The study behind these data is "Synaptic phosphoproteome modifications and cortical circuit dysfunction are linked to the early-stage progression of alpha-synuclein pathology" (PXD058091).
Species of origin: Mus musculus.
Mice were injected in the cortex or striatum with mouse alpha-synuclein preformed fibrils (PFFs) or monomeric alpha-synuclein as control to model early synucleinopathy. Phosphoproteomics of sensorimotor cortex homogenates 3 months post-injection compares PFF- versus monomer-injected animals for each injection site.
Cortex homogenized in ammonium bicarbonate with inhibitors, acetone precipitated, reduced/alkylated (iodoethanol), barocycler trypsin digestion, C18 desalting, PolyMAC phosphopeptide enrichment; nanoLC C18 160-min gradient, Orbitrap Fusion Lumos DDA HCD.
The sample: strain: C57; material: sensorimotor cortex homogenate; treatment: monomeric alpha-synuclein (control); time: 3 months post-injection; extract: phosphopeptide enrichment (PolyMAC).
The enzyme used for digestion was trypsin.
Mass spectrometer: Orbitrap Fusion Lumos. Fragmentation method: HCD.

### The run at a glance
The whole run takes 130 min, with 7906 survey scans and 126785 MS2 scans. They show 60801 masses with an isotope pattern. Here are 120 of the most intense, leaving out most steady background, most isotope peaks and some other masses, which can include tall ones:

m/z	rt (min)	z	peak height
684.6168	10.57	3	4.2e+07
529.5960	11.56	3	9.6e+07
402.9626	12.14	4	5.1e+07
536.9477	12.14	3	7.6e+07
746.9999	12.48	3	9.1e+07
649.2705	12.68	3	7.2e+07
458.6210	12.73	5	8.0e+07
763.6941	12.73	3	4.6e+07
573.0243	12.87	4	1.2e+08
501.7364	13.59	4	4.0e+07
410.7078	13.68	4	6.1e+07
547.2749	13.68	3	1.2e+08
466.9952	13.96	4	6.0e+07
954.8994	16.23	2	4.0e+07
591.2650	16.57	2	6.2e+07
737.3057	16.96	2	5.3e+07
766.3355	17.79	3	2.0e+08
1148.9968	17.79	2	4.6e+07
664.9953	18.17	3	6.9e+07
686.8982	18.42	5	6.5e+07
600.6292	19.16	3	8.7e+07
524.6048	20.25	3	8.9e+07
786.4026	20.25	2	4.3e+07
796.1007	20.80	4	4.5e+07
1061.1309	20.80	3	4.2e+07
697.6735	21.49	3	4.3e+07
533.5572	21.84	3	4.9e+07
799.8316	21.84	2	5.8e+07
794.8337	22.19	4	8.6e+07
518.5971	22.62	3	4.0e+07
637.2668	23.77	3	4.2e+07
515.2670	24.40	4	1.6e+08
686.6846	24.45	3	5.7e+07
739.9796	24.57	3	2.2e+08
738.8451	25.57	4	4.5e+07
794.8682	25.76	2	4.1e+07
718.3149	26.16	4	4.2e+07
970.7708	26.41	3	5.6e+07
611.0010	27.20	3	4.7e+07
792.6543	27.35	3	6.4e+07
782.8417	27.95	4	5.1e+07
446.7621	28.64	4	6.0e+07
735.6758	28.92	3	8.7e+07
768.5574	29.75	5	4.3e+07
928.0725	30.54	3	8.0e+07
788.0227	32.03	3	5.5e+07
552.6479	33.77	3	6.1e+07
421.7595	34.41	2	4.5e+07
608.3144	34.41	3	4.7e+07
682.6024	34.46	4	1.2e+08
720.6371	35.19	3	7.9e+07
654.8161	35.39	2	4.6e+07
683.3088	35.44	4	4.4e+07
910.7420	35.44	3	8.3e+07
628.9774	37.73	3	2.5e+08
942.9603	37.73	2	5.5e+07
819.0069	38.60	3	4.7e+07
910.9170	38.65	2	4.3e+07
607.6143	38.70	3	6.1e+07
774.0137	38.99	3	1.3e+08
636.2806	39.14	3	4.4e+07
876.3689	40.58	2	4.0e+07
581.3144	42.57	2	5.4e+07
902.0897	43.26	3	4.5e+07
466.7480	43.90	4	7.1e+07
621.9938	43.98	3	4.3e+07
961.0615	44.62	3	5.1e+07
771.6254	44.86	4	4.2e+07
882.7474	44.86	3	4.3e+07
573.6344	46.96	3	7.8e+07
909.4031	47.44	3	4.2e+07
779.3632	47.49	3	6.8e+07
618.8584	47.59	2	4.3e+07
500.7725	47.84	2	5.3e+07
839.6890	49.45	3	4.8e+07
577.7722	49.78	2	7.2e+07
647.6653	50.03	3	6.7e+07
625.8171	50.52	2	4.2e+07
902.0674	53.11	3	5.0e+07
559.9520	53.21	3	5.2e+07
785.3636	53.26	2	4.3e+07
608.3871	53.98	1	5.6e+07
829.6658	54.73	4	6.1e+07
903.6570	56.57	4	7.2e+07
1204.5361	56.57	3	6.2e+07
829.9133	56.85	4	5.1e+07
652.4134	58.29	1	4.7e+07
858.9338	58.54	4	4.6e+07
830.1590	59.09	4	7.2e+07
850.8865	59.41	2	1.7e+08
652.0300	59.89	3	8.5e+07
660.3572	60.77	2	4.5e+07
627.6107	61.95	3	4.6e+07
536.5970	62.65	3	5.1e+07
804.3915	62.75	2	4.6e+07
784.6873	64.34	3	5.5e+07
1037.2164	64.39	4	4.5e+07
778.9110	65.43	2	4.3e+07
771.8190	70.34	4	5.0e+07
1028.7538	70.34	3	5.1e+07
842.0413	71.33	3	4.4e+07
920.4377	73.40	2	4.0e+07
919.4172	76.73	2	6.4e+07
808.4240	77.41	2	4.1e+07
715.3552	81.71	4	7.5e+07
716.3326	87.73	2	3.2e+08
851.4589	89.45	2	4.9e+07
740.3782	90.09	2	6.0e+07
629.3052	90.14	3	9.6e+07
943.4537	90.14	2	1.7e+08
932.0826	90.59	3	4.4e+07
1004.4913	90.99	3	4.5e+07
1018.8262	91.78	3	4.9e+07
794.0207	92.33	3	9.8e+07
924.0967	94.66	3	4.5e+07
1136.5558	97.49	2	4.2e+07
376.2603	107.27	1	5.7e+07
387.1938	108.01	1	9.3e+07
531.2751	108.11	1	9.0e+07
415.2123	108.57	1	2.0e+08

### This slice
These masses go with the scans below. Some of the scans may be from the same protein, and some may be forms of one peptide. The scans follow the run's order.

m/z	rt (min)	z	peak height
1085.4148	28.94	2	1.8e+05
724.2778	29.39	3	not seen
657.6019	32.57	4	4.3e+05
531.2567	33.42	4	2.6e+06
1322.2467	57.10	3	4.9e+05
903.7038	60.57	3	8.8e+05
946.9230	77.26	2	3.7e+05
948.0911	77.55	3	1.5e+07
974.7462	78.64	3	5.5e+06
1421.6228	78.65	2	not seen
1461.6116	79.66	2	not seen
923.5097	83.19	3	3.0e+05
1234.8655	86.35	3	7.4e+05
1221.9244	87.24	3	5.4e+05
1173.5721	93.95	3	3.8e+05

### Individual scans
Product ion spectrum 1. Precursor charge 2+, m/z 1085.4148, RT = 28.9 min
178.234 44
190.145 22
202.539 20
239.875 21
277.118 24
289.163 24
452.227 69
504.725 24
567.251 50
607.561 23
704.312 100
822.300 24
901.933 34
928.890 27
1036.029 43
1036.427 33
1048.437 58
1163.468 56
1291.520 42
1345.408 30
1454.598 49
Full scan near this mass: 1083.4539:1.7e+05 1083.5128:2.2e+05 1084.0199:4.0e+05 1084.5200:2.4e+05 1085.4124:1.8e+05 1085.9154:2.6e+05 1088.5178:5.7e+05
Candidate: SQGS(+79.97)FEYQDTQDHDYGGR, probability 65%; alternatively S(+79.97)QGSFEYQDTQDHDYGGR, probability 30%
Localization is not certain.
Ions assigned (best match): {"289.16": "y3", "452.23": "y4", "567.25": "y5", "704.31": "y6", "1048.44": "y9", "1163.47": "y10", "1291.52": "y11", "1454.60": "y12", "928.89": "y16-H3PO4++", "1036.43": "parent-H3PO4++", "277.12": "internal FE"}

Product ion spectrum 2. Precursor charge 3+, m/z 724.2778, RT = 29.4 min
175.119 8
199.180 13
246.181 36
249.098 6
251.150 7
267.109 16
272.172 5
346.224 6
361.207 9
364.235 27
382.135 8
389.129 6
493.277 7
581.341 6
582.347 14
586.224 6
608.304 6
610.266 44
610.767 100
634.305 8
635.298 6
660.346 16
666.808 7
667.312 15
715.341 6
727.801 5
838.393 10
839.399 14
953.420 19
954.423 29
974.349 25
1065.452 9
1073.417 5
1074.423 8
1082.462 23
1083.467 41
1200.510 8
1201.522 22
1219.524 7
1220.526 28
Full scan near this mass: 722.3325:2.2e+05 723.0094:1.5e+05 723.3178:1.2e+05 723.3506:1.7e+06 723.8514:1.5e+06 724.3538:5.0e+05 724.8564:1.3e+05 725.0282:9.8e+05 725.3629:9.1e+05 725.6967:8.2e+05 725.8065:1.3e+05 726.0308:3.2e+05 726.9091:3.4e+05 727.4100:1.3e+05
Candidate: S(+79.97)QGSFEYQDTQDHDYGGR selected as M+1, probability 40%; alternatively SQGS(+79.97)FEYQDTQDHDYGGR selected as M+1, probability 5%
Localization is not certain.
Ions assigned (best match): {"175.12": "y1", "727.80": "y12++"}

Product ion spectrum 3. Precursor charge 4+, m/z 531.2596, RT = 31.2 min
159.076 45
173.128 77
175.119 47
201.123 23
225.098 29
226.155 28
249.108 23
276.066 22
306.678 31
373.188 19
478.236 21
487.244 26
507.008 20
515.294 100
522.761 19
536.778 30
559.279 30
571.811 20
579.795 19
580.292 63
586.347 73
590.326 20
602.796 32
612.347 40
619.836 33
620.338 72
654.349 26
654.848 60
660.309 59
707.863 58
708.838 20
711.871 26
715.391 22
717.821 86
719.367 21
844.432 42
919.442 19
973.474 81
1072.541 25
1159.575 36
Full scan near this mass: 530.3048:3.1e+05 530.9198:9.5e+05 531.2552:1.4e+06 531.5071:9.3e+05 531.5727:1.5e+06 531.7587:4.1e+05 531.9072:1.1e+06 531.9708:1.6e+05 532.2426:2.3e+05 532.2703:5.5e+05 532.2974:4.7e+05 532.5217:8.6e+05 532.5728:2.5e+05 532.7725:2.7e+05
Candidate: SLS(+79.97)DPKPLSPTAEESAKER, probability 80%; alternatively S(+79.97)LSDPKPLSPTAEESAKER, probability 10%
Localization is not certain.
Ions assigned (best match): {"175.12": "y1", "590.33": "y5", "719.37": "y6", "919.44": "y8", "559.28": "y10++", "373.19": "y10+++", "602.80": "y11++", "707.86": "y13++", "201.12": "b2", "173.13": "a2"}
Probably co-isolated: SADC(+57.02)SVEEEPWKR (3+), giving b2 159.08, y4 586.35, y5 715.39, y6 844.43, y7 973.47, y8 1072.54, y9 1159.58

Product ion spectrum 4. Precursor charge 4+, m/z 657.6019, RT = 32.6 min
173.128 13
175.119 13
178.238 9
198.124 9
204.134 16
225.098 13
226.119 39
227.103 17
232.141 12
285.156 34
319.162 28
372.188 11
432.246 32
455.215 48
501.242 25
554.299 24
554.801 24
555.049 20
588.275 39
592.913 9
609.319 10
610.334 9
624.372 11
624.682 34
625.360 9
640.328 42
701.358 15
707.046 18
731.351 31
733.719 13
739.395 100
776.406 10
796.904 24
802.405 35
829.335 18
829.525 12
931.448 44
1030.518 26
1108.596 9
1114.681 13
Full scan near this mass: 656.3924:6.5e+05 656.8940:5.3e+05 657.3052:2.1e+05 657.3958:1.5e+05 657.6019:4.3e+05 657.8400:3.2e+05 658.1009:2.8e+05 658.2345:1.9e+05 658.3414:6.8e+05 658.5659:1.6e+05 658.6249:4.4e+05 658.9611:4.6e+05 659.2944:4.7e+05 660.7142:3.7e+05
Candidate: VSPQPPLSTKPSTAEPRPPAGEAQGK, probability 60%
Ions assigned: {"204.13": "y2", "554.30": "y11++", "796.90": "y16++", "707.05": "y21+++", "1108.60": "y22++", "739.40": "y22+++", "610.33": "b12++", "226.12": "internal PAG", "624.37": "internal PPLSTK", "554.80": "y11++ iso1"}

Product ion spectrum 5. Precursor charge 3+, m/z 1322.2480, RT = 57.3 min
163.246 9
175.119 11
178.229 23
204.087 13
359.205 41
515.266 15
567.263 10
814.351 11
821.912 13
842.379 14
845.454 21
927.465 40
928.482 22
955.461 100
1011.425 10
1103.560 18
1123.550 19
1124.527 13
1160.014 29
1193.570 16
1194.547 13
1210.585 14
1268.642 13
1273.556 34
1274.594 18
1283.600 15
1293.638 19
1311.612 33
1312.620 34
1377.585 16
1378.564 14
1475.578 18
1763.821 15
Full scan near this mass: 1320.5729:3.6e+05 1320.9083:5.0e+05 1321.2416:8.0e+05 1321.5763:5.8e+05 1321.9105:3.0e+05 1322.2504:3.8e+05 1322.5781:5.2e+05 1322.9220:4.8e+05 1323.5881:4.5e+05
Candidate: SRGEHSSTLPASTPSYTSGTSPTSLSSLEEDSDSS(+79.97)PSR, probability 80%; alternatively SRGEHSSTLPASTPSYTSGTSPTSLSSLEEDSDS(+79.97)SPSR, probability 5%
Localization is not certain.
Ions assigned (best match): {"175.12": "y1", "359.21": "y3", "1475.58": "y13", "567.26": "b5", "842.38": "b8", "955.46": "b9", "1123.55": "b11", "1210.59": "b12", "1311.61": "b13", "515.27": "y5-H3PO4", "1377.59": "y13-H3PO4", "1193.57": "b12-NH3", "1293.64": "b13-H2O", "927.47": "a9", "1312.62": "b13 iso1"}

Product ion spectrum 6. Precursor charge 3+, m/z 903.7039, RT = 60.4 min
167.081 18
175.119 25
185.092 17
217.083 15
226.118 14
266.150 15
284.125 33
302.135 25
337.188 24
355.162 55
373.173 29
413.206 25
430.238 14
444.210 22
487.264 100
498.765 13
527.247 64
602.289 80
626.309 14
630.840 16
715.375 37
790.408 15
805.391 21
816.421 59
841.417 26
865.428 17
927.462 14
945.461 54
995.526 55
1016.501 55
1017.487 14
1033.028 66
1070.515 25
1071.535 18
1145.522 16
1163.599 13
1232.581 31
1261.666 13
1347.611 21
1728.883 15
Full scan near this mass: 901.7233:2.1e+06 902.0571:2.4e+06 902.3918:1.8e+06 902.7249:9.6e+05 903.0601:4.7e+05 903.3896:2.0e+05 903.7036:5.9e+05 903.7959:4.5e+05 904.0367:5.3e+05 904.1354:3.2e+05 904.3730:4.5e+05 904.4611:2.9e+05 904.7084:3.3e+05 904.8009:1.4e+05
Candidate: SSC(+57.02)SEYS(+79.97)PSPSLDSEAETLDGGPTR, probability 30%; alternatively SSC(+57.02)SEYSPS(+79.97)PSLDSEAETLDGGPTR, probability 15%; alternatively S(+79.97)SC(+57.02)SEYSPSPSLDSEAETLDGGPTR, probability 15%; alternatively SSC(+57.02)S(+79.97)EYSPSPSLDSEAETLDGGPTR, probability 10%
Localization is not certain.
Ions assigned (best match): {"175.12": "y1", "430.24": "y4", "487.26": "y5", "602.29": "y6", "715.38": "y7", "816.42": "y8", "945.46": "y9", "1016.50": "y10", "1232.58": "y12", "1347.61": "y13", "927.46": "y9-H2O", "167.08": "internal PS-H2O", "185.09": "internal PS", "217.08": "internal SE", "284.13": "internal AET-H2O", "302.14": "internal AET", "413.21": "internal PSLD"}

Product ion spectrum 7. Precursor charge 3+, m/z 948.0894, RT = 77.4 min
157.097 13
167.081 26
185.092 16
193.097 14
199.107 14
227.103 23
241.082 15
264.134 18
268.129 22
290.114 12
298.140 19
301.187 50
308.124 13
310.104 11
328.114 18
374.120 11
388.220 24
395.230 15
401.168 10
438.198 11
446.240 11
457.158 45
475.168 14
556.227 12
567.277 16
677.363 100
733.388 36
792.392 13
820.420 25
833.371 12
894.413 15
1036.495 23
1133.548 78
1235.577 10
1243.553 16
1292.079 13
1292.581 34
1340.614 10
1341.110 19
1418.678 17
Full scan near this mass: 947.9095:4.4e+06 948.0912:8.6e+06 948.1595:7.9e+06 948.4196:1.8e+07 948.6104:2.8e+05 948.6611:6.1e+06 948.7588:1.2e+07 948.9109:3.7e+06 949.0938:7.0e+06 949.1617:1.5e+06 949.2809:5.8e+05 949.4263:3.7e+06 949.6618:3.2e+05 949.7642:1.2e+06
Candidate: GYSYFTGSSPPLS(+79.97)PSTPSESPTFSPGK, probability 35%; alternatively GYSYFTGSS(+79.97)PPLSPSTPSESPTFSPGK, probability 30%; alternatively GYSYFTGS(+79.97)SPPLSPSTPSESPTFSPGK, probability 10%; alternatively GYSY(+79.97)FTGSSPPLSPSTPSESPTFSPGK, probability 5%
Localization is not certain.
Ions assigned (best match): {"301.19": "y3", "388.22": "y4", "733.39": "y7", "820.42": "y8", "1036.50": "y10", "1133.55": "y11", "567.28": "y11++", "1418.68": "y14", "308.12": "b3", "290.11": "b3-H2O", "193.10": "a2", "395.23": "internal SPPL", "401.17": "internal PSES"}

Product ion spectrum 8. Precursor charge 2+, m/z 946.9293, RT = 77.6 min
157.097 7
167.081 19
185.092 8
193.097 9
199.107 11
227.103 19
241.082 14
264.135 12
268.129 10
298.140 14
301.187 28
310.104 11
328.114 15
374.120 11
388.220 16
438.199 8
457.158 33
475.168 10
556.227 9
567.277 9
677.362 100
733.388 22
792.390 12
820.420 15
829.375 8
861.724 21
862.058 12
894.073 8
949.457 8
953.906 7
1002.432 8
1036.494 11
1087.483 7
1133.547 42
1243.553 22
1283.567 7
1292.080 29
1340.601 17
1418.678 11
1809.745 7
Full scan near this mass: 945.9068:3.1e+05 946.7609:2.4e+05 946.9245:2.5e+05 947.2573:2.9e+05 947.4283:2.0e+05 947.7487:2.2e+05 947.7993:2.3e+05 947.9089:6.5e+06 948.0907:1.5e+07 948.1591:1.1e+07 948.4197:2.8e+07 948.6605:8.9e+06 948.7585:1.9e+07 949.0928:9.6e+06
Candidate: PPLS(+79.97)PSTPSESPTFSPGK, probability 90%
Ions assigned: {"301.19": "y3", "388.22": "y4", "733.39": "y7", "820.42": "y8", "949.46": "y9", "1036.49": "y10", "1133.55": "y11", "567.28": "y11++", "1418.68": "y14"}

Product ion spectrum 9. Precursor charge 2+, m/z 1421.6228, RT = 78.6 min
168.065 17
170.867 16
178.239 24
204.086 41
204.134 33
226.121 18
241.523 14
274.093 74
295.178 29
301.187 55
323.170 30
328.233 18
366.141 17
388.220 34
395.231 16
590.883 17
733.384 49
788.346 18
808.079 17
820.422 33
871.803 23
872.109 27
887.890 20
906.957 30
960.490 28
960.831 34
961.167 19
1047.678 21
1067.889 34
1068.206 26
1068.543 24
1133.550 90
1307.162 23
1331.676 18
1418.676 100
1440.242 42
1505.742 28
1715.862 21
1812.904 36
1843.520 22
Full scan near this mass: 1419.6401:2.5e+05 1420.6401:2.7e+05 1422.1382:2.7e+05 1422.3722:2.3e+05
Candidate: GYSYFTGSS(+79.97)PPLSPSTPSESPTFSPGK, probability 30%; alternatively GYSY(+79.97)FTGSSPPLSPSTPSESPTFSPGK, probability 15%; alternatively GYS(+79.97)YFTGSSPPLSPSTPSESPTFSPGK, probability 15%; alternatively GYSYFT(+79.97)GSSPPLSPSTPSESPTFSPGK, probability 10%
Localization is not certain.
Ions assigned (best match): {"204.13": "y2", "301.19": "y3", "388.22": "y4", "733.38": "y7", "820.42": "y8", "1133.55": "y11", "1418.68": "y14", "1715.86": "y17", "1812.90": "y18", "906.96": "y18++", "395.23": "internal PPLS"}

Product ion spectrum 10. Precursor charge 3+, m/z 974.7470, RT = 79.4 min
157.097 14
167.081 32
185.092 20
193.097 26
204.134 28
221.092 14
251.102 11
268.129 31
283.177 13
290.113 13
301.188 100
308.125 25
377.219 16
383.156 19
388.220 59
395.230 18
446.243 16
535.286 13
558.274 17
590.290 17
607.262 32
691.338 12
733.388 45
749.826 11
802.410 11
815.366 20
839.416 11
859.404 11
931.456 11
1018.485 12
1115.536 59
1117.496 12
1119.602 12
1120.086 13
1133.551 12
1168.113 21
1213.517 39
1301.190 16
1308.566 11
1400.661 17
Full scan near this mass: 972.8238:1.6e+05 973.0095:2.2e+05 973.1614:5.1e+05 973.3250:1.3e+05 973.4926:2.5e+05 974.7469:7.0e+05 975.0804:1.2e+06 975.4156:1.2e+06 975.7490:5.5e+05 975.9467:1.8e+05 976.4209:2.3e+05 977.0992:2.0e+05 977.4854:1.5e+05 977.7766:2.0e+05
Candidate: GYSYFTGSS(+79.97)PPLSPSTPSES(+79.97)PTFSPGK, probability 35%; alternatively GYSYFTGSSPPLS(+79.97)PSTPSES(+79.97)PTFSPGK, probability 25%; alternatively GYSYFTGS(+79.97)SPPLSPSTPSES(+79.97)PTFSPGK, probability 10%; alternatively GYSYFT(+79.97)GSSPPLSPSTPSES(+79.97)PTFSPGK, probability 10%
Localization is not certain.
Ions assigned (best match): {"204.13": "y2", "301.19": "y3", "388.22": "y4", "535.29": "y5", "733.39": "y7", "1213.52": "y11", "607.26": "y11++", "749.83": "y14++", "221.09": "b2", "308.13": "b3", "283.18": "y3-H2O", "802.41": "y8-H3PO4", "931.46": "y9-H3PO4", "1018.49": "y10-H3PO4", "1115.54": "y11-H3PO4", "558.27": "y11-H3PO4++", "1400.66": "y14-H3PO4", "290.11": "b3-H2O", "193.10": "a2", "157.10": "internal SP-CO", "167.08": "internal SP-H2O", "185.09": "internal SP", "251.10": "internal YS", "395.23": "internal PPLS"}

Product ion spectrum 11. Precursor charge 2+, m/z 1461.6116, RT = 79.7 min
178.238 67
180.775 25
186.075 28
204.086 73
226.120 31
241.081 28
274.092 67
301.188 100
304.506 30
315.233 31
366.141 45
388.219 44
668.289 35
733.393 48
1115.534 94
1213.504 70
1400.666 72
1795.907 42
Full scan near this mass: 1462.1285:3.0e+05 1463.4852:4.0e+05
Candidate: GYSYFTGSSPPLS(+79.97)PSTPSES(+79.97)PTFSPGK, probability 25%; alternatively GYSYFTGSS(+79.97)PPLSPSTPSES(+79.97)PTFSPGK, probability 15%
Localization is not certain.
Ions assigned (best match): {"301.19": "y3", "388.22": "y4", "733.39": "y7", "1213.50": "y11", "1115.53": "y11-H3PO4", "1400.67": "y14-H3PO4"}

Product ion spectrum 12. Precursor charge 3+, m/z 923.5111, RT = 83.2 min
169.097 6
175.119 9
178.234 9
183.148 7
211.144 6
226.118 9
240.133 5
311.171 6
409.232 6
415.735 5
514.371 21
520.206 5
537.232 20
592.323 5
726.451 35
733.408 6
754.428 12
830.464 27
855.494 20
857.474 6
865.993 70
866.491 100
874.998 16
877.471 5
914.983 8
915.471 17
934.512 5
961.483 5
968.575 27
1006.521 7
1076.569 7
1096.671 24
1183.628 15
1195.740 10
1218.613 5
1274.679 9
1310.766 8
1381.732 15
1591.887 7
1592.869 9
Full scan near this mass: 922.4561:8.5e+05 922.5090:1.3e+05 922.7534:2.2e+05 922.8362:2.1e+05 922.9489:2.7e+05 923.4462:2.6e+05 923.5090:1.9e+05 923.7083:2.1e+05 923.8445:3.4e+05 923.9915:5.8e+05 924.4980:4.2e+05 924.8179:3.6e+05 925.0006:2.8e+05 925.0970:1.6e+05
Candidate: LLEGSLGEPAPLPLPTPQQPPAGVPHR, probability 90%
Ions assigned: {"175.12": "y1", "409.23": "y3", "733.41": "y7", "830.46": "y8", "415.74": "y8++", "1183.63": "y11", "592.32": "y11++", "1381.73": "y13", "1591.89": "y15", "1274.68": "b13"}

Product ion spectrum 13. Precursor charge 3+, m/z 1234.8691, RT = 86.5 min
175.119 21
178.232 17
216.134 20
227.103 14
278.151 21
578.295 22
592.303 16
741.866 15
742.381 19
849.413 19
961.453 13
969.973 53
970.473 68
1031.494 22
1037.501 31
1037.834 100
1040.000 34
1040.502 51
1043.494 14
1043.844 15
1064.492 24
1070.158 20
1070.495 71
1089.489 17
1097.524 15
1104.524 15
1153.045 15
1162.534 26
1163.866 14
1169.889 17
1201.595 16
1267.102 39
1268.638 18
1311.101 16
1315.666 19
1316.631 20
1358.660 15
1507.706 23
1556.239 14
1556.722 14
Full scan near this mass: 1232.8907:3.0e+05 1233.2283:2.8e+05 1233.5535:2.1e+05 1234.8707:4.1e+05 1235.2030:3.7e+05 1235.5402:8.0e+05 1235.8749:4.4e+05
Candidate: SKT(+79.97)PPSNLS(+79.97)PIEDAS(+79.97)PTEELRQAAEMEELHR, probability 50%; alternatively SKT(+79.97)PPS(+79.97)NLSPIEDAS(+79.97)PTEELRQAAEMEELHR, probability 10%; alternatively SKTPPS(+79.97)NLS(+79.97)PIEDAS(+79.97)PTEELRQAAEMEELHR, probability 10%; alternatively S(+79.97)KTPPSNLS(+79.97)PIEDAS(+79.97)PTEELRQAAEMEELHR, probability 5%
Localization is not certain.
Ions assigned (best match): {"175.12": "y1", "741.87": "y12++", "969.97": "y16++", "216.13": "b2", "961.45": "y16-NH3++", "1040.00": "y18-H3PO4++", "1097.52": "y19-H3PO4++", "1267.10": "y22-H3PO4++", "1507.71": "y26-H3PO4++", "970.47": "y16++ iso1", "1040.50": "y18-H3PO4++ iso1"}

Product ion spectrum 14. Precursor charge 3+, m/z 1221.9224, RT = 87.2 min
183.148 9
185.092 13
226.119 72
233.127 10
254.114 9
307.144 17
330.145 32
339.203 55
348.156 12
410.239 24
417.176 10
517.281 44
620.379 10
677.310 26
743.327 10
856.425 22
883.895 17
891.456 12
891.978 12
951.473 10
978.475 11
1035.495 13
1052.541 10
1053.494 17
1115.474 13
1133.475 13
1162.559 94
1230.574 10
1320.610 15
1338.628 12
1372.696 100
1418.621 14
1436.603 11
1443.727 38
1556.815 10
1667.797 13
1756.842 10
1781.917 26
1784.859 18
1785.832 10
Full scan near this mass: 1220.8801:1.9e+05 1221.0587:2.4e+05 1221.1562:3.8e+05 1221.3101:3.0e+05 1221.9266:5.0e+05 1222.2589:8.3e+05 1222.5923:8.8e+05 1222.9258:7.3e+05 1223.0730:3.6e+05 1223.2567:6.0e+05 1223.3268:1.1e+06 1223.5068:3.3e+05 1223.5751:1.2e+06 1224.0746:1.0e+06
Candidate: SPSVS(+79.97)PDRGSTPTSPYSVPQIAPLPSSTLC(+57.02)PIC(+57.02)K, probability 60%; alternatively SPS(+79.97)VSPDRGSTPTSPYSVPQIAPLPSSTLC(+57.02)PIC(+57.02)K, probability 10%; alternatively SPSVSPDRGST(+79.97)PTSPYSVPQIAPLPSSTLC(+57.02)PIC(+57.02)K, probability 5%
Localization is not certain.
Ions assigned (best match): {"307.14": "y2", "517.28": "y4", "677.31": "y5", "978.48": "y8", "1162.56": "y10", "1372.70": "y12", "1443.73": "y13", "1556.82": "y14", "1781.92": "y16", "185.09": "b2", "1436.60": "b14", "254.11": "b3-H2O", "1053.49": "b11-H3PO4", "1338.63": "b14-H3PO4", "1784.86": "b18-H3PO4", "226.12": "internal PQ", "330.15": "internal SPY-H2O", "339.20": "internal PQI", "348.16": "internal SPY", "410.24": "internal PQIA", "620.38": "internal PQIAPL"}

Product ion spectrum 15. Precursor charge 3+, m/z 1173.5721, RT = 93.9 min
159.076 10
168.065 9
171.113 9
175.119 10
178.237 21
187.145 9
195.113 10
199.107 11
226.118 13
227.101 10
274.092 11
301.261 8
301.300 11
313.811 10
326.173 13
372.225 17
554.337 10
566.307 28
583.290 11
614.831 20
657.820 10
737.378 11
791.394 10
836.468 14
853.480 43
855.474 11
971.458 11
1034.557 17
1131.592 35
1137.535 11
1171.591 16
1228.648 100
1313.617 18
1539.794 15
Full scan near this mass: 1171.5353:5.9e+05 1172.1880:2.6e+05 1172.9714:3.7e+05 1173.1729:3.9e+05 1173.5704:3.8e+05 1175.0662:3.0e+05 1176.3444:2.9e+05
Candidate: ISKFS(+79.97)PIEEAKDVESDLASYPPPTVSSSLTSR selected as M+1, probability 40%; alternatively IS(+79.97)KFSPIEEAKDVESDLASYPPPTVSSSLTSR selected as M+1, probability 10%; alternatively ISKFSPIEEAKDVES(+79.97)DLASYPPPTVSSSLTSR selected as M+1, probability 5%; alternatively ISKFSPIEEAKDVESDLAS(+79.97)YPPPTVSSSLTSR selected as M+1, probability 5%
Localization is not certain.
Ions assigned (best match): {"175.12": "y1", "737.38": "y7", "1034.56": "y10", "1131.59": "y11", "566.31": "y11++", "1228.65": "y12", "614.83": "y12++"}

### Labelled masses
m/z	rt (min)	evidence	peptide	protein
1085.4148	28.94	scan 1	SQGS(+79.97)FEYQDTQDHDYGGR (site uncertain)	Bsn
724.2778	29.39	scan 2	S(+79.97)QGSFEYQDTQDHDYGGR selected as M+1 (only a guess)	Bsn, if the peptide is right
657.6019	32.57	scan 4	VSPQPPLSTKPSTAEPRPPAGEAQGK (uncertain)	Bsn, if the peptide is right
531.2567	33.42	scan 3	SLS(+79.97)DPKPLSPTAEESAKER (site uncertain)	Bsn
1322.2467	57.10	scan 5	SRGEHSSTLPASTPSYTSGTSPTSLSSLEEDSDSS(+79.97)PSR (site uncertain)	Bsn
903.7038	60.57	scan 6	SSC(+57.02)SEYS(+79.97)PSPSLDSEAETLDGGPTR (only a guess)	Bsn, if the peptide is right
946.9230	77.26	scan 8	PPLS(+79.97)PSTPSESPTFSPGK	Bsn
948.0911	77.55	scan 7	GYSYFTGSSPPLS(+79.97)PSTPSESPTFSPGK (only a guess)	Bsn, if the peptide is right
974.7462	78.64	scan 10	GYSYFTGSS(+79.97)PPLSPSTPSES(+79.97)PTFSPGK (only a guess)	Bsn, if the peptide is right
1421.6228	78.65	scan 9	GYSYFTGSS(+79.97)PPLSPSTPSESPTFSPGK (only a guess)	Bsn, if the peptide is right
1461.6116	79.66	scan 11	GYSYFTGSSPPLS(+79.97)PSTPSES(+79.97)PTFSPGK (only a guess)	Bsn, if the peptide is right
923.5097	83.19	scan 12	LLEGSLGEPAPLPLPTPQQPPAGVPHR	Bsn
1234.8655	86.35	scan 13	SKT(+79.97)PPSNLS(+79.97)PIEDAS(+79.97)PTEELRQAAEMEELHR (uncertain)	Bsn, if the peptide is right
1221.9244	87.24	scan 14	SPSVS(+79.97)PDRGSTPTSPYSVPQIAPLPSSTLC(+57.02)PIC(+57.02)K (uncertain)	Bsn, if the peptide is right
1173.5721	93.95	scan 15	ISKFS(+79.97)PIEEAKDVESDLASYPPPTVSSSLTSR selected as M+1 (only a guess)	Bsn, if the peptide is right

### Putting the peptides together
- Scans 1, 3, 5, 8 and 12: 5 peptides of Protein bassoon (Bsn, O88737). These scans cover residues 519-545, 985-1022, 1233-1250, 1483-1500 and 2858-2876 of its 3942 residues. Scans 2, 4, 6, 7, 9, 10, 11, 13, 14 and 15 may belong here too.